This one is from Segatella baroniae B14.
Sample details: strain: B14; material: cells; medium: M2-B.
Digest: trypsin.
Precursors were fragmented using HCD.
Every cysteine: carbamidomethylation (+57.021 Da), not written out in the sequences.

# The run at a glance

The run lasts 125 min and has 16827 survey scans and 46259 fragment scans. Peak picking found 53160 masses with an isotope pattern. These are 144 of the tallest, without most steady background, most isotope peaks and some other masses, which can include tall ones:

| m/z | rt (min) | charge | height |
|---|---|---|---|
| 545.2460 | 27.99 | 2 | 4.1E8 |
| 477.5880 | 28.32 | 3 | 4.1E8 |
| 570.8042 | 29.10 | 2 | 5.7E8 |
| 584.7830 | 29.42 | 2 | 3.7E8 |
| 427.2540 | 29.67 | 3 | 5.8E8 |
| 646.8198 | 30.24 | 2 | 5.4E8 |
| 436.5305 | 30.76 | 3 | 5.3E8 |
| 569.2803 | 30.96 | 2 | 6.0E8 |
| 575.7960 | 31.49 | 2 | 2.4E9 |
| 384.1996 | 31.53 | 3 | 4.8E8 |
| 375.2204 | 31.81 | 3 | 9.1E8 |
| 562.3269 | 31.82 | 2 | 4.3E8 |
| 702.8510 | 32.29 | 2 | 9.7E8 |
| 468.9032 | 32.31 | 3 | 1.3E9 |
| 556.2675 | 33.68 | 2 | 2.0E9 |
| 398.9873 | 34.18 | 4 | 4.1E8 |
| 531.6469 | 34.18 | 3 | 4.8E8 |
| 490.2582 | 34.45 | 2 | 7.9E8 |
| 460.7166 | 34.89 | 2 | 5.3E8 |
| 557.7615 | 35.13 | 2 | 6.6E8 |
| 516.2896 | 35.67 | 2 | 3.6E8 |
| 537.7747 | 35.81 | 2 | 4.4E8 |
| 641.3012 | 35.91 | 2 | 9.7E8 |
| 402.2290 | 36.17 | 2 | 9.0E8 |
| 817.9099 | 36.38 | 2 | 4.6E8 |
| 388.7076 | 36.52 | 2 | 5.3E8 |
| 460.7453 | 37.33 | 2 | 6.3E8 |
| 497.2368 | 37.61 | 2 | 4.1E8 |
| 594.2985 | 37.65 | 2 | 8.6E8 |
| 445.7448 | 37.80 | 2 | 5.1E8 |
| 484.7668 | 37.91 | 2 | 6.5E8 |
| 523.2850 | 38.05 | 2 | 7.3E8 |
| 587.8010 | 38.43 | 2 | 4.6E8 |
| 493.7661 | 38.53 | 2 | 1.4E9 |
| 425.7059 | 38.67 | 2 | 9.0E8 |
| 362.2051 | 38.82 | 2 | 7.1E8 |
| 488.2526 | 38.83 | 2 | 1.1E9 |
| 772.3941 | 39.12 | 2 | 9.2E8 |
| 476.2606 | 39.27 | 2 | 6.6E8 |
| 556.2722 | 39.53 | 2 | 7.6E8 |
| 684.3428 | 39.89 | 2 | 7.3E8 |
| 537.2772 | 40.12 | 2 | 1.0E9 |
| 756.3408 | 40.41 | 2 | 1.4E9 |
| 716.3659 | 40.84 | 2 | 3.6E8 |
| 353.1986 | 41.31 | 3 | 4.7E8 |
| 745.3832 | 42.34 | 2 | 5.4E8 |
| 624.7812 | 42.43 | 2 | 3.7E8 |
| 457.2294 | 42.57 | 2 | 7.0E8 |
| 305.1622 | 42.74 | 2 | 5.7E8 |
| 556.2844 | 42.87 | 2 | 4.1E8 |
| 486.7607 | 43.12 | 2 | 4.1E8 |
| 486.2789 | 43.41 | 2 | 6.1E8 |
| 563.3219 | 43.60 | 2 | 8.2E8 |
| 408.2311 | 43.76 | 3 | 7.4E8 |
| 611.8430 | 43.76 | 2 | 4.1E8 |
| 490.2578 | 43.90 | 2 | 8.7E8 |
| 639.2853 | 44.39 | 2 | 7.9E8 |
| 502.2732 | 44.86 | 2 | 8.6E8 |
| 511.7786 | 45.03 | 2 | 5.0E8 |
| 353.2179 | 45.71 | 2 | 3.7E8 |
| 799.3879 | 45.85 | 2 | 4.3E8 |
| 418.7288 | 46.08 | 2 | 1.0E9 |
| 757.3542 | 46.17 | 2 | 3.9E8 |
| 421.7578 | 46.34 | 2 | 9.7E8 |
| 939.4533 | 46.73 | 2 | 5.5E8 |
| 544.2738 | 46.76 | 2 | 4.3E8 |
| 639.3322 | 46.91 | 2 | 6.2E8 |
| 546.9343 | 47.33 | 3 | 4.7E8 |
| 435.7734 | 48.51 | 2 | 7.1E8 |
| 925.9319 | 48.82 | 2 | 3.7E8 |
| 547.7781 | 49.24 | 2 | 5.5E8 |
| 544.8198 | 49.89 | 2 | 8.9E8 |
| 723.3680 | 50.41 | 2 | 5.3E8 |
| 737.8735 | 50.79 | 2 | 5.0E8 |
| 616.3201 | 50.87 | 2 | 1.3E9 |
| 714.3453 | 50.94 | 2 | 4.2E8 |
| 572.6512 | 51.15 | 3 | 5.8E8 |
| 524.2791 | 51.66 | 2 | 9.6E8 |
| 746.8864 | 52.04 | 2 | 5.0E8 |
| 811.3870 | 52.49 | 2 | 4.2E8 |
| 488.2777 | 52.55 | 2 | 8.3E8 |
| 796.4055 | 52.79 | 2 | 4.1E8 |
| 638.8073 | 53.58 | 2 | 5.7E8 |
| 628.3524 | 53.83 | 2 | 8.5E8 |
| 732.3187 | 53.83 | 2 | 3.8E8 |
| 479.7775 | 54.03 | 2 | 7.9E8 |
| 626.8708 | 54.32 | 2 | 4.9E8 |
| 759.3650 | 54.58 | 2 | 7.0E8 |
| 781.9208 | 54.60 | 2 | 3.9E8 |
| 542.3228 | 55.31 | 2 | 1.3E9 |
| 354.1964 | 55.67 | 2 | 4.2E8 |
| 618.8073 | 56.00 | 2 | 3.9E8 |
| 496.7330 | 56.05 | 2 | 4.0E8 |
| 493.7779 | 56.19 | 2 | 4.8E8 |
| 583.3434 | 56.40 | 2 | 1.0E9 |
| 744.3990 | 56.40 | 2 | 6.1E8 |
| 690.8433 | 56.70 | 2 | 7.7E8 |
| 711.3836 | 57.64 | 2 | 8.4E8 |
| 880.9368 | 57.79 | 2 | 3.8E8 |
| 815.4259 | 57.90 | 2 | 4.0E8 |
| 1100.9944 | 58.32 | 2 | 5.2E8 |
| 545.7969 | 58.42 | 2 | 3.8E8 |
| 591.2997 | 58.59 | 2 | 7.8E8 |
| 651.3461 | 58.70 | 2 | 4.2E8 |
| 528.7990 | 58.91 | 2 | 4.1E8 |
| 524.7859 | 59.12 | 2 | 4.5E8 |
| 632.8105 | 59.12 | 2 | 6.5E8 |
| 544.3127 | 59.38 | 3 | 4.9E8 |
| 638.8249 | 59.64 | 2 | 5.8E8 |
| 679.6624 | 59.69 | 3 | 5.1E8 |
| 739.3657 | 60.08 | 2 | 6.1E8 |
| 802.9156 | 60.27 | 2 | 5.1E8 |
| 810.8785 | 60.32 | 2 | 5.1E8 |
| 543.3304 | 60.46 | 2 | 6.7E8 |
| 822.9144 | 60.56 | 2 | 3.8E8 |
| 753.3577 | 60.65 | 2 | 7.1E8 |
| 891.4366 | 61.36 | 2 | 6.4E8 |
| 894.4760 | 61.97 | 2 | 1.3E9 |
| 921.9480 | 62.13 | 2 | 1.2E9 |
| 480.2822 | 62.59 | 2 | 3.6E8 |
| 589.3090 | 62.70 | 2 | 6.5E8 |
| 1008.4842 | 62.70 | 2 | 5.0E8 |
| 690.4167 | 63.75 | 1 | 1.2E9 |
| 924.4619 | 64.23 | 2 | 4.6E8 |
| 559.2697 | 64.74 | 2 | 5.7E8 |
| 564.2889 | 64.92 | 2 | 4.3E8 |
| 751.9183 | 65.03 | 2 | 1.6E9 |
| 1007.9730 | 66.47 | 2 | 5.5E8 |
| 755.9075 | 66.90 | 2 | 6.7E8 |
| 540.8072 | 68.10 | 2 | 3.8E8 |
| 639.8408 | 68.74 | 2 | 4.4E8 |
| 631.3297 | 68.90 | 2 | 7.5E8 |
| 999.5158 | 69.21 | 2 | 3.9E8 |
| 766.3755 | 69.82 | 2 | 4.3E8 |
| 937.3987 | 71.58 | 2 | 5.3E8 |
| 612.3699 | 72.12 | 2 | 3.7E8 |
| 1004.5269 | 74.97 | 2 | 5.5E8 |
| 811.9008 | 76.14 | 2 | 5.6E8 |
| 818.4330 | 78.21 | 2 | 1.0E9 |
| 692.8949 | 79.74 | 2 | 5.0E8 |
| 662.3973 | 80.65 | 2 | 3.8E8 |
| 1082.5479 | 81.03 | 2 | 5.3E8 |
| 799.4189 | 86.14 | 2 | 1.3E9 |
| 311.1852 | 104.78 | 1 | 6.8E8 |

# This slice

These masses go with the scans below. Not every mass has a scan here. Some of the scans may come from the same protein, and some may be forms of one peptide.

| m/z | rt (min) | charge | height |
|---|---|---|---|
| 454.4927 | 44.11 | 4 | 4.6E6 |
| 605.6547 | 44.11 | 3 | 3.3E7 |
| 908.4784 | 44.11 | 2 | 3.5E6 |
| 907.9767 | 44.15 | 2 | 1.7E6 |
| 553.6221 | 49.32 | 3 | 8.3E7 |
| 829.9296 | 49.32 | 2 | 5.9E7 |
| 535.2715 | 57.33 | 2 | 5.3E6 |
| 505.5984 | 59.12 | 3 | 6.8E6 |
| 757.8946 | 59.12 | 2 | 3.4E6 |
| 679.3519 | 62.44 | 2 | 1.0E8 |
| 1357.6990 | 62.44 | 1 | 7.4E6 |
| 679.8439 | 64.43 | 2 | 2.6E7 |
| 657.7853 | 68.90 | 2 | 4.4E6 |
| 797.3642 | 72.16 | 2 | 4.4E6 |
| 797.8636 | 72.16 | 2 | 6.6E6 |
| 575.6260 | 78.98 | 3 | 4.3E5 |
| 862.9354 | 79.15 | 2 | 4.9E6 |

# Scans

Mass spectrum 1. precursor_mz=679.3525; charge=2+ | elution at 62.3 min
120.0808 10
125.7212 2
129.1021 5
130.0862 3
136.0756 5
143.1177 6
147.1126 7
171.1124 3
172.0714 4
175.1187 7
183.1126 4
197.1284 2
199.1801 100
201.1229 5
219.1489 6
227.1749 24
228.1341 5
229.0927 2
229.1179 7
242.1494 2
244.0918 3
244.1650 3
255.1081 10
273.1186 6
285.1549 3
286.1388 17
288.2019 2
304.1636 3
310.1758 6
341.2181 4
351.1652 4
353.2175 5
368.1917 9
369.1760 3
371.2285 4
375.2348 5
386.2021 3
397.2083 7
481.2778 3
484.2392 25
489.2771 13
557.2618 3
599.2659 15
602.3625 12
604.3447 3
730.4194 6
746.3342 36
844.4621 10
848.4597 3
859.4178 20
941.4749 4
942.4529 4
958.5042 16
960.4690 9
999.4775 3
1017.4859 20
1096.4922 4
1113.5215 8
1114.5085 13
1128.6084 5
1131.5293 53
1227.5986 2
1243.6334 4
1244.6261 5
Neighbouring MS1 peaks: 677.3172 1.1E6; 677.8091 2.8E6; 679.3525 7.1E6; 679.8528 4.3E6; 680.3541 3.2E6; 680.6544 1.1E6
Marked peaks:
147.1126: y1
310.1758: y2
397.2083: y3
484.2392: y4
599.2659: y5
746.3342: y6
859.4178: y7
960.4690: y8
1017.4859: y9
1131.5293: y10
227.1749: b2
341.2181: b3
129.1021: y1-H2O
130.0862: y1-NH3
942.4529: y8-H2O
999.4775: y9-H2O
1113.5215: y10-H2O
1114.5085: y10-NH3
557.2618: y10-H2O++
481.2778: b5-H2O
199.1801: a2
172.0714: int(NG)
228.1341: int(IN)
255.1081: int(NGT-H2O)
273.1186: int(NGT)
285.1549: int(ING)
386.2021: int(INGT)
120.0808: Imm-F
136.0756: Imm-Y
Proposed peptide: LINGTIFDSSYK
Estimated confidence: 0.99
Also possible: -
Source protein: Peptidyl-prolyl cis-trans isomerase (PBR_0550, D8DZT5, Segatella baroniae)

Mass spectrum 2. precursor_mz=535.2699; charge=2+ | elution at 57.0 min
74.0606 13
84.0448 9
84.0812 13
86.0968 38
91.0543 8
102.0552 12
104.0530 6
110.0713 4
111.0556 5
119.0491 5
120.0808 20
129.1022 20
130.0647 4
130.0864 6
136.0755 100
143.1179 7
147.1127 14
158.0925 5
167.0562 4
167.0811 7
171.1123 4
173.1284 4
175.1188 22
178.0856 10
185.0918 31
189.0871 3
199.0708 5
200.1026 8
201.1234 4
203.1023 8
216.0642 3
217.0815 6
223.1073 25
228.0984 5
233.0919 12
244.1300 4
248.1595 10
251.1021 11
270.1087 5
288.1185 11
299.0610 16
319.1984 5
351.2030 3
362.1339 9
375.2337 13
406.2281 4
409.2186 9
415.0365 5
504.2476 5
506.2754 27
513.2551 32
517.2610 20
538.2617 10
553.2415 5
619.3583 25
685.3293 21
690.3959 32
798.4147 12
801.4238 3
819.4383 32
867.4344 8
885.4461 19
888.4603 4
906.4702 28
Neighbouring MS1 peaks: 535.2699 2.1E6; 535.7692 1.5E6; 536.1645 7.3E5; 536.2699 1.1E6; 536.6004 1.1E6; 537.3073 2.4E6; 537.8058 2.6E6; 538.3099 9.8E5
Marked peaks:
175.1188: y1
375.2337: y3
506.2754: y4
619.3583: y5
690.3959: y6
819.4383: y7
906.4702: y8
251.1021: b2
158.0925: y1-NH3
801.4238: y7-H2O
888.4603: y8-H2O
233.0919: b2-H2O
362.1339: b3-H2O
223.1073: a2
173.1284: int(SL-CO)
189.0871: int(SE-CO)
199.0708: int(SE-H2O)
201.1234: int(SL)
217.0815: int(SE)
270.1087: int(SEA-H2O)
288.1185: int(SEA)
84.0448: Imm-E-H2O
86.0968: Imm-L/I
102.0552: Imm-E
104.0530: Imm-M
136.0755: Imm-Y
Proposed peptide: YSEALMSLR
Estimated confidence: 0.99
Also possible: -
Source protein: GLPGLI family protein (PBR_0674, D8DZR7, Segatella baroniae)

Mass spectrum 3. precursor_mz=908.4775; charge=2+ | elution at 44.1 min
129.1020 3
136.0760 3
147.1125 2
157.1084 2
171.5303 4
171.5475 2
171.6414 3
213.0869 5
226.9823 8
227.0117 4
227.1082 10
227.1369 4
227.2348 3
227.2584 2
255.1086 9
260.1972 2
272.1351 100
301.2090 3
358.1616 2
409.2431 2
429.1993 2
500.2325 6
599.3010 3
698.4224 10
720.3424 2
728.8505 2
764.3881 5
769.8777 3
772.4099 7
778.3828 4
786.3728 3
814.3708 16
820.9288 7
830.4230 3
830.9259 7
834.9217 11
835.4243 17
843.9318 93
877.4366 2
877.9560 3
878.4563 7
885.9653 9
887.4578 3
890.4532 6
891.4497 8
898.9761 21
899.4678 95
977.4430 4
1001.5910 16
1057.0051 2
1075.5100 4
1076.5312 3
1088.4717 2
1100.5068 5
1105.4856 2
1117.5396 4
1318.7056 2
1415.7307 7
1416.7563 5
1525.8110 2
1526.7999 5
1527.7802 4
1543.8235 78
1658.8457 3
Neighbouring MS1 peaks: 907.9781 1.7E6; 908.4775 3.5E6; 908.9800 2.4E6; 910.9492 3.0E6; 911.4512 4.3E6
Marked peaks:
147.1125: y1
260.1972: y2
698.4224: y6
1001.5910: y8
1318.7056: y11
1543.8235: y13
772.4099: y13++
1658.8457: y14
272.1351: b2
814.3708: b7
1117.5396: b9
728.8505: b12++
778.3828: b13++
834.9217: b14++
129.1020: y1-H2O
1525.8110: y13-H2O
1526.7999: y13-NH3
820.9288: y14-H2O++
255.1086: b2-NH3
1100.5068: b9-NH3
720.3424: b12-NH3++
769.8777: b13-NH3++
786.3728: a7
898.9761: precursor-H2O++
899.4678: precursor-NH3++
213.0869: int(DP)
835.4243: b14++ 13C
Proposed peptide: RDPQTSEFRPNQVIK via the M+1 peak
Estimated confidence: 0.99
Also possible: -
Source protein: Peptidyl-prolyl cis-trans isomerase (PBR_0550, D8DZT5, Segatella baroniae)

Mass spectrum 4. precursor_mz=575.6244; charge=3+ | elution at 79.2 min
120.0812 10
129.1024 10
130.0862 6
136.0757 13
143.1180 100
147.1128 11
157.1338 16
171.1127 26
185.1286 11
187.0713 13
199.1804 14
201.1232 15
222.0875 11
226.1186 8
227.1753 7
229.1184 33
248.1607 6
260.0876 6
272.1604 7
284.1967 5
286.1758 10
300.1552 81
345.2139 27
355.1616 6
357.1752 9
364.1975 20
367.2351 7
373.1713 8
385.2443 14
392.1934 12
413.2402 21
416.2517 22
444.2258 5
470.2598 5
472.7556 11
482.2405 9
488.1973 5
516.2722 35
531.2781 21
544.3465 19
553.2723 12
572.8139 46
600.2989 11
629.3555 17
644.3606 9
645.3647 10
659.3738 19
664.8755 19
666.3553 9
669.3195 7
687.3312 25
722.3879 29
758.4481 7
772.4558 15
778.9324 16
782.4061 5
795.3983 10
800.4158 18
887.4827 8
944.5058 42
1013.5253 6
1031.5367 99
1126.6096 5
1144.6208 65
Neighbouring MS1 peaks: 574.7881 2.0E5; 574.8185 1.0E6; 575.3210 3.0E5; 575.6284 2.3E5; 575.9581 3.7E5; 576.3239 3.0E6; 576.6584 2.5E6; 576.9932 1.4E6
Marked peaks:
482.2405: y4
553.2723: y5
666.3553: y6
795.3983: y7
136.0757: Imm-Y
Proposed peptide: WELYIPQELAYGSR
Estimated confidence: 0.90
Also possible: -
Source protein: Peptidyl-prolyl cis-trans isomerase (PBR_0550, D8DZT5, Segatella baroniae)
Probable co-eluting peptide: GIIDAILSGDIDKAPTK (3+), giving y1 147.1128, b2 171.1127, y2 248.1607, b3 284.1967, y3 345.2139, y4 416.2517, b5 470.2598, y5 544.3465, y6 659.3738, y7 772.4558, y8 887.4827, y9 944.5058, y10 1031.5367, y11 1144.6208

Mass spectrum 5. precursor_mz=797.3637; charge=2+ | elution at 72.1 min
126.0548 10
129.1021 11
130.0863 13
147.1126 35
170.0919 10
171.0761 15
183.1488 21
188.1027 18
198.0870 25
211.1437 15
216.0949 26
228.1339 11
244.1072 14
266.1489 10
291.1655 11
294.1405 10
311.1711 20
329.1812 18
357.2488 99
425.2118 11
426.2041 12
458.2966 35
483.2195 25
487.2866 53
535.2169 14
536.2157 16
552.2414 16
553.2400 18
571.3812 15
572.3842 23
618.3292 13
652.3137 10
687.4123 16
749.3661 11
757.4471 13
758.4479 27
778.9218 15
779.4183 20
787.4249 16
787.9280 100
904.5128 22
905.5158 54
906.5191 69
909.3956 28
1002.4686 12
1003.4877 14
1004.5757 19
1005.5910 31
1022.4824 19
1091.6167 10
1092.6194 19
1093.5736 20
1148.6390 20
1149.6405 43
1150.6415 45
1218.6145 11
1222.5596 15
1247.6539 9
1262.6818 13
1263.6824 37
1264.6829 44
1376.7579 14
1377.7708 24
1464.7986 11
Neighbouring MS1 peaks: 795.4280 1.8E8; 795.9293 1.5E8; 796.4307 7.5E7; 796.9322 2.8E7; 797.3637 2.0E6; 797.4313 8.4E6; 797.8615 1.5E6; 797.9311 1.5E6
Marked peaks:
147.1126: y1
291.1655: y3
487.2866: y5
618.3292: y6
749.3661: y7
909.3956: y8
1022.4824: y9
1222.5596: y11
244.1072: b2
129.1021: y1-H2O
130.0863: y1-NH3
Proposed peptide: GWQEALCMMPVGSK
Estimated confidence: 0.90
Also possible: -
Source protein: Peptidyl-prolyl cis-trans isomerase (PBR_0550, D8DZT5, Segatella baroniae)

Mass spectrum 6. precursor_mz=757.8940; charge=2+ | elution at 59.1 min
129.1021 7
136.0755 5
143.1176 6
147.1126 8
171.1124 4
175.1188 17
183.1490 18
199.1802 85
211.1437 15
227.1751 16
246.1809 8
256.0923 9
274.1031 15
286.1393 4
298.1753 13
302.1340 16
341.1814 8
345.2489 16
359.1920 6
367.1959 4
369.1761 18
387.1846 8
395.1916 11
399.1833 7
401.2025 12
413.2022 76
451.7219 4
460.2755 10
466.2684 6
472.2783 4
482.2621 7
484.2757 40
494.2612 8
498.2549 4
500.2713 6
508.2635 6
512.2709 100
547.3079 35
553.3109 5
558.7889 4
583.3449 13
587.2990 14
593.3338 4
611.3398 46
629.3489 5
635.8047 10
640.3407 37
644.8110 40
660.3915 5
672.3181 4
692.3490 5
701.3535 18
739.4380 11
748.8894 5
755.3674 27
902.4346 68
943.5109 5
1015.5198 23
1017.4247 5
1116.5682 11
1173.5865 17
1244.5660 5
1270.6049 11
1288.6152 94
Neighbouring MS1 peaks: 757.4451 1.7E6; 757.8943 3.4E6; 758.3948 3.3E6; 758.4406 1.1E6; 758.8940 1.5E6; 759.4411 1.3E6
Marked peaks:
175.1188: y1
553.3109: y4
640.3407: y5
755.3674: y6
902.4346: y7
451.7219: y7++
1015.5198: y8
508.2635: y8++
1116.5682: y9
558.7889: y9++
1173.5865: y10
587.2990: y10++
1288.6152: y11
644.8110: y11++
701.3535: y12++
227.1751: b2
500.2713: b5
1270.6049: y11-H2O
635.8047: y11-H2O++
692.3490: y12-H2O++
482.2621: b5-H2O
199.1802: a2
472.2783: a5
748.8894: precursor-H2O++
256.0923: int(N[+0.9840]GT-H2O)
274.1031: int(N[+0.9840]GT)
286.1393: int(IN[+0.9840]G)
387.1846: int(IN[+0.9840]GT)
136.0755: Imm-Y
Proposed peptide: LIN[+0.9840]GTIFDSSYKR
Estimated confidence: 0.99
Also possible: -
Source protein: Peptidyl-prolyl cis-trans isomerase (PBR_0550, D8DZT5, Segatella baroniae)

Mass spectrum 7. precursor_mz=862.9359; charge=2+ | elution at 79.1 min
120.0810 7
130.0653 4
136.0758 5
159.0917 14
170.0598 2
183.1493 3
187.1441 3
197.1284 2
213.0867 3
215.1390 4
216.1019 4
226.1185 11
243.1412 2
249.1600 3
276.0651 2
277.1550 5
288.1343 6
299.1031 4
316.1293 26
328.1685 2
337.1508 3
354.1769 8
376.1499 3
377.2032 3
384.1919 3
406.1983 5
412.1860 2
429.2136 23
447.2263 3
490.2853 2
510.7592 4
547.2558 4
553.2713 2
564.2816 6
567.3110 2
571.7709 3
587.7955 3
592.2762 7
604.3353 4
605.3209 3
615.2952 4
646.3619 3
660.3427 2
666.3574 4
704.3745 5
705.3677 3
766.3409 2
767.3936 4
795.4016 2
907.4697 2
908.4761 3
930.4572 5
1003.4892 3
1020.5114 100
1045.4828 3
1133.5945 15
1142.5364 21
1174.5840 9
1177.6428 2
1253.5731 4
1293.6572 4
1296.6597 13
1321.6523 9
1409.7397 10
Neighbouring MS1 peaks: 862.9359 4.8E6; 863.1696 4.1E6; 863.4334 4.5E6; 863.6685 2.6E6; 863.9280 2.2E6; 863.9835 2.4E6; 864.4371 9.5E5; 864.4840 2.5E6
The same neutral mass as scan 4, in a different charge state and at about the same time. Recurring here: scan 4's y5, y6 and y7.
Marked peaks:
553.2713: y5
666.3574: y6
795.4016: y7
1020.5114: y9
510.7592: y9++
1133.5945: y10
1296.6597: y11
1409.7397: y12
316.1293: b2
429.2136: b3
592.2762: b4
705.3677: b5
1003.4892: y9-NH3
288.1343: a2
564.2816: a4
226.1185: int(PQ)
249.1600: int(LY-CO)
277.1550: int(LY)
406.1983: int(ELY)
136.0758: Imm-Y
159.0917: Imm-W
Proposed peptide: WELYIPQELAYGSR
Estimated confidence: 0.99
Also possible: -
Source protein: Peptidyl-prolyl cis-trans isomerase (PBR_0550, D8DZT5, Segatella baroniae)
Probable co-eluting peptide: LTMTWPIAAVDHPSTANFPQQPDYYNLTEK (4+), giving b2 215.1390, y3 377.2032, b4 447.2263, y4 490.2853, y6 767.3936, y7 930.4572, y8 1045.4828, y9 1142.5364

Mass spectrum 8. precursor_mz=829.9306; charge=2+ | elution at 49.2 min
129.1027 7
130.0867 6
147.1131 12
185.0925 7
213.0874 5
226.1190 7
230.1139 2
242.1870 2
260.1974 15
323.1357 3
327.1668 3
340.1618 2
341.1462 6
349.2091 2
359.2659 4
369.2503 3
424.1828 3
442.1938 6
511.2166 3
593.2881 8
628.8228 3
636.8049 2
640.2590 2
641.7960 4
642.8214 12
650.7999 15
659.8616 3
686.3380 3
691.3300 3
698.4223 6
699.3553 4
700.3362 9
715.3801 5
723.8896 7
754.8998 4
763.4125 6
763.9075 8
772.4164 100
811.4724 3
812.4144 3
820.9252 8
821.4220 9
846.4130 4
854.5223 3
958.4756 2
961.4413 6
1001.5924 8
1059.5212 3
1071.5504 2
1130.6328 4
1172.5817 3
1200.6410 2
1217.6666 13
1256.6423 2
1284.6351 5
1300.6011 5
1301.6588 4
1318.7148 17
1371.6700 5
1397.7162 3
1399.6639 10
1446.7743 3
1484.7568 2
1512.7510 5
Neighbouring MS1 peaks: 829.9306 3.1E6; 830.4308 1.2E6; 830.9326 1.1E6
Marked peaks:
147.1131: y1
260.1974: y2
359.2659: y3
698.4223: y6
854.5223: y7
1001.5924: y8
1130.6328: y9
1217.6666: y10
1318.7148: y11
659.8616: y11++
1446.7743: y12
723.8896: y12++
772.4164: y13++
213.0874: b2
341.1462: b3
442.1938: b4
961.4413: b8
1300.6011: b11
650.7999: b11++
1399.6639: b12
700.3362: b12++
1512.7510: b13
129.1027: y1-H2O
130.0867: y1-NH3
242.1870: y2-H2O
1200.6410: y10-NH3
715.3801: y12-NH3++
763.4125: y13-H2O++
763.9075: y13-NH3++
323.1357: b3-H2O
424.1828: b4-H2O
511.2166: b5-H2O
640.2590: b6-H2O
641.7960: b11-H2O++
691.3300: b12-H2O++
185.0925: a2
1371.6700: a12
1484.7568: a13
820.9252: precursor-H2O++
821.4220: precursor-NH3++
226.1190: int(PQ)
230.1139: int(QT)
327.1668: int(PQT)
340.1618: int(PNQ)
Proposed peptide: DPQTSEFRPNQVIK
Estimated confidence: 0.99
Also possible: -
Source protein: Peptidyl-prolyl cis-trans isomerase (PBR_0550, D8DZT5, Segatella baroniae)

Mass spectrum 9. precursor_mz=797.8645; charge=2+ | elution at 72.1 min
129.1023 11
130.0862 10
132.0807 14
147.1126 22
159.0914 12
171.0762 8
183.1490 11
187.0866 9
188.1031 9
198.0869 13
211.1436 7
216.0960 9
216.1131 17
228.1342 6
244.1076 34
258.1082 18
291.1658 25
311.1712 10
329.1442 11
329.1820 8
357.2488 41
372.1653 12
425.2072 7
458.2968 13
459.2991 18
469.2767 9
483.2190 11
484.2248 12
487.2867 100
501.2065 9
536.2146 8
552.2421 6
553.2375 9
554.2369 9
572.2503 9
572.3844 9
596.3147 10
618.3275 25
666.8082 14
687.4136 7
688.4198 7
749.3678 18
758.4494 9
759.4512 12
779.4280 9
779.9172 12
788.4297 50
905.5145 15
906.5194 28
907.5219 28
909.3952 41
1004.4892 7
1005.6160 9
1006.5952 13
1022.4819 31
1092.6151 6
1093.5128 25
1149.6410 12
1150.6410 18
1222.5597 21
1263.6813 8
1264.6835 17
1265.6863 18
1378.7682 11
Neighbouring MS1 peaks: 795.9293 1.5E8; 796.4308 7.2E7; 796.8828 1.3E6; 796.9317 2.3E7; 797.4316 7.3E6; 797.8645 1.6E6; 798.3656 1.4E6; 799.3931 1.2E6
Marked peaks:
147.1126: y1
291.1658: y3
487.2867: y5
618.3275: y6
749.3678: y7
909.3952: y8
1022.4819: y9
1093.5128: y10
1222.5597: y11
244.1076: b2
372.1653: b3
501.2065: b4
572.2503: b5
129.1023: y1-H2O
130.0862: y1-NH3
469.2767: y5-H2O
666.8082: y12-H2O++
554.2369: b5-H2O
216.1131: a2
258.1082: int(QE)
329.1442: int(QEA)
159.0914: Imm-W
Proposed peptide: GWQEALCMMPVGSK via the M+1 peak
Estimated confidence: 0.99
Also possible: -
Source protein: Peptidyl-prolyl cis-trans isomerase (PBR_0550, D8DZT5, Segatella baroniae)

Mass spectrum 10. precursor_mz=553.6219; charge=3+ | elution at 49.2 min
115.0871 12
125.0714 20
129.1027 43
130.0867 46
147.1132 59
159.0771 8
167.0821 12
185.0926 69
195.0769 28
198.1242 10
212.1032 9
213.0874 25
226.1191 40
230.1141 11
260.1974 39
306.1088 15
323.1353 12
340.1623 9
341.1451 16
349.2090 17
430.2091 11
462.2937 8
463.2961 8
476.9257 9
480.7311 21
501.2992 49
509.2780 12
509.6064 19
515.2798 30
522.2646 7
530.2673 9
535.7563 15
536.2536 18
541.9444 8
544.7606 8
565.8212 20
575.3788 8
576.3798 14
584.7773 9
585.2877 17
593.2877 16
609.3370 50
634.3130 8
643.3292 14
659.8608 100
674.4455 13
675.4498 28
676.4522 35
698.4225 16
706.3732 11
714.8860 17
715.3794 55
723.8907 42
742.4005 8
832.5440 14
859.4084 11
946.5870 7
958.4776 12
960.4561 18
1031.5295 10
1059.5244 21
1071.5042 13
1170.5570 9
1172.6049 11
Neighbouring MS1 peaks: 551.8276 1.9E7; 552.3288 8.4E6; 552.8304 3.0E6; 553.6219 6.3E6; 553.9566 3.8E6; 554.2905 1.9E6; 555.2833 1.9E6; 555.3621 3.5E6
Same neutral mass as scan 8, in a different charge state and at about the same time. Recurring here: that scan's b2, b3, y1, y2, y6, y11++ and y12++.
Marked peaks:
147.1132: y1
260.1974: y2
698.4225: y6
501.2992: y8++
565.8212: y9++
609.3370: y10++
659.8608: y11++
723.8907: y12++
515.2798: y13+++
213.0874: b2
341.1451: b3
129.1027: y1-H2O
130.0867: y1-NH3
714.8860: y12-H2O++
715.3794: y12-NH3++
195.0769: b2-H2O
323.1353: b3-H2O
185.0926: a2
198.1242: int(PQ-CO)
212.1032: int(PN)
226.1191: int(PQ)
230.1141: int(QT)
340.1623: int(PNQ)
Proposed peptide: DPQTSEFRPNQVIK
Estimated confidence: 0.99
Also possible: -
Source protein: Peptidyl-prolyl cis-trans isomerase (PBR_0550, D8DZT5, Segatella baroniae)

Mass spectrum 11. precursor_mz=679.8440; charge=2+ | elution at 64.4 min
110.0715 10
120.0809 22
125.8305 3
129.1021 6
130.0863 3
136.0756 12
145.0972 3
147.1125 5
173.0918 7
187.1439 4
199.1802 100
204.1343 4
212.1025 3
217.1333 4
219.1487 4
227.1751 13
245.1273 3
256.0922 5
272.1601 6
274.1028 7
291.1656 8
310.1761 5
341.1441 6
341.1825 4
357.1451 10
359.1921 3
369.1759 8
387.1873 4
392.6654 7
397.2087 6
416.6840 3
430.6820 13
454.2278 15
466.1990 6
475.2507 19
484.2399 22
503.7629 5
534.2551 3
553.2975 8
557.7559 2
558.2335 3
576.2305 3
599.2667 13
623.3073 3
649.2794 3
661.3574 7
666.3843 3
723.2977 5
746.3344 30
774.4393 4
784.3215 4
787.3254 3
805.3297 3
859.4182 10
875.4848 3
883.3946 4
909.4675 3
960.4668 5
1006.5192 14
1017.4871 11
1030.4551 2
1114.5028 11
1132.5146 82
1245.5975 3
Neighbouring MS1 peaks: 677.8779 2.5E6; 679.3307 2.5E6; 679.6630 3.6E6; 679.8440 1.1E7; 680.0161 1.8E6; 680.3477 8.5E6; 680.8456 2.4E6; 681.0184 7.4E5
Against scan 1, the neutral mass is about 0.98 Da heavier. Recurring here: scan 1's y2, y3, y4, y5, y6, y7, y8 and y9. Moved by the same mass: scan 1's y10 to 1132.5146.
Marked peaks:
147.1125: y1
310.1761: y2
397.2087: y3
484.2399: y4
599.2667: y5
746.3344: y6
859.4182: y7
960.4668: y8
1017.4871: y9
1132.5146: y10
1245.5975: y11
623.3073: y11++
227.1751: b2
129.1021: y1-H2O
130.0863: y1-NH3
1114.5028: y10-H2O
557.7559: y10-H2O++
199.1802: a2
256.0922: int(N[+0.9840]GT-H2O)
272.1601: int(GTI)
274.1028: int(N[+0.9840]GT)
387.1873: int(IN[+0.9840]GT)
120.0809: Imm-F
136.0756: Imm-Y
Proposed peptide: LIN[+0.9840]GTIFDSSYK
Estimated confidence: 0.99
Also possible: -
Source protein: Peptidyl-prolyl cis-trans isomerase (PBR_0550, D8DZT5, Segatella baroniae)

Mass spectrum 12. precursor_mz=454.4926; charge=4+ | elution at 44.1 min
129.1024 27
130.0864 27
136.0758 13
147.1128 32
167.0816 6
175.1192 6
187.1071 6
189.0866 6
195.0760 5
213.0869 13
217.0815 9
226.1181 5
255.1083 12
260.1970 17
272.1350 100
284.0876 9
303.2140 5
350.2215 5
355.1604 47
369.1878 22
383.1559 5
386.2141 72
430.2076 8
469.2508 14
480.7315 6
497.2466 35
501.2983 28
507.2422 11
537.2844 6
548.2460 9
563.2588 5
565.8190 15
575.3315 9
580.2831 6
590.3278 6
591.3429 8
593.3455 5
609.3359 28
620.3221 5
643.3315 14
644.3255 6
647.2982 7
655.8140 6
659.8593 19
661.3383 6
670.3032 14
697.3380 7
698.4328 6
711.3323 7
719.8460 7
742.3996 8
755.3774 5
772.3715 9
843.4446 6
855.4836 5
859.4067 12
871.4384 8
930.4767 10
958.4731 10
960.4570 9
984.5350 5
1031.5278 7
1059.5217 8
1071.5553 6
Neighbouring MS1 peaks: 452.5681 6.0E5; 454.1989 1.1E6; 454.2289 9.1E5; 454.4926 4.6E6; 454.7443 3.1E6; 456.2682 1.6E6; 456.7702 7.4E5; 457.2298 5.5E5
Relative to scan 8, this peptide measures about 156.09 Da heavier. Recurring here: that scan's y1, y2 and y11++. Shifted by that mass: scan 8's b2 to 369.1878 (b3 here), b3 to 497.2466 (b4 here).
Marked peaks:
147.1128: y1
260.1970: y2
501.2983: y8++
565.8190: y9++
609.3359: y10++
659.8593: y11++
272.1350: b2
369.1878: b3
497.2466: b4
129.1024: y1-H2O
130.0864: y1-NH3
255.1083: b2-NH3
580.2831: b5-H2O
655.8140: b11-H2O++
719.8460: b12-H2O++
469.2508: a4
189.0866: int(TS)
213.0869: int(DP)
217.0815: int(SE)
226.1181: int(PQ)
Proposed peptide: RDPQTSEFRPNQVIK
Estimated confidence: 0.99
Also possible: -
Source protein: Peptidyl-prolyl cis-trans isomerase (PBR_0550, D8DZT5, Segatella baroniae)

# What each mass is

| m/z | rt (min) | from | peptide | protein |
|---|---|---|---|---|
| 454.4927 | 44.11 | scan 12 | RDPQTSEFRPNQVIK | Peptidyl-prolyl cis-trans isomerase (D8DZT5) |
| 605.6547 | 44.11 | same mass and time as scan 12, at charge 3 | RDPQTSEFRPNQVIK | Peptidyl-prolyl cis-trans isomerase (D8DZT5) |
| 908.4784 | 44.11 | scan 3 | RDPQTSEFRPNQVIK via the M+1 peak | Peptidyl-prolyl cis-trans isomerase (D8DZT5) |
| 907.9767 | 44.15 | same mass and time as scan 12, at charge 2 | RDPQTSEFRPNQVIK | Peptidyl-prolyl cis-trans isomerase (D8DZT5) |
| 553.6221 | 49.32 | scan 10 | DPQTSEFRPNQVIK | Peptidyl-prolyl cis-trans isomerase (D8DZT5) |
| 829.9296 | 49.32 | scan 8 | DPQTSEFRPNQVIK | Peptidyl-prolyl cis-trans isomerase (D8DZT5) |
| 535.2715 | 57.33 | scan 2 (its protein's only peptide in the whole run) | YSEALMSLR | GLPGLI family protein (D8DZR7) (rests on one peptide) |
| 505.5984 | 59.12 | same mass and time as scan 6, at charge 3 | LIN[+0.9840]GTIFDSSYKR | Peptidyl-prolyl cis-trans isomerase (D8DZT5) |
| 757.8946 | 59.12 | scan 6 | LIN[+0.9840]GTIFDSSYKR | Peptidyl-prolyl cis-trans isomerase (D8DZT5) |
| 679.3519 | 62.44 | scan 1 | LINGTIFDSSYK | Peptidyl-prolyl cis-trans isomerase (D8DZT5) |
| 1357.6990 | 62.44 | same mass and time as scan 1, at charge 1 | LINGTIFDSSYK | Peptidyl-prolyl cis-trans isomerase (D8DZT5) |
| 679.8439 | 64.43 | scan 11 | LIN[+0.9840]GTIFDSSYK | Peptidyl-prolyl cis-trans isomerase (D8DZT5) |
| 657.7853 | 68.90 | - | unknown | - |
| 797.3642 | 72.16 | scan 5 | GWQEALCMMPVGSK | Peptidyl-prolyl cis-trans isomerase (D8DZT5) |
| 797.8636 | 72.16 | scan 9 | GWQEALCMMPVGSK via the M+1 peak | Peptidyl-prolyl cis-trans isomerase (D8DZT5) |
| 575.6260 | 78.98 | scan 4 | WELYIPQELAYGSR | Peptidyl-prolyl cis-trans isomerase (D8DZT5) |
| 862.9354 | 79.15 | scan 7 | WELYIPQELAYGSR | Peptidyl-prolyl cis-trans isomerase (D8DZT5) |

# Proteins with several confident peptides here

- Scans 1, 3, 4, 5, 6, 7, 8, 9, 10, 11 and 12: 6 peptides of Peptidyl-prolyl cis-trans isomerase (PBR_0550, D8DZT5, Segatella baroniae). These scans cover residues 210-264 of its 318 residues.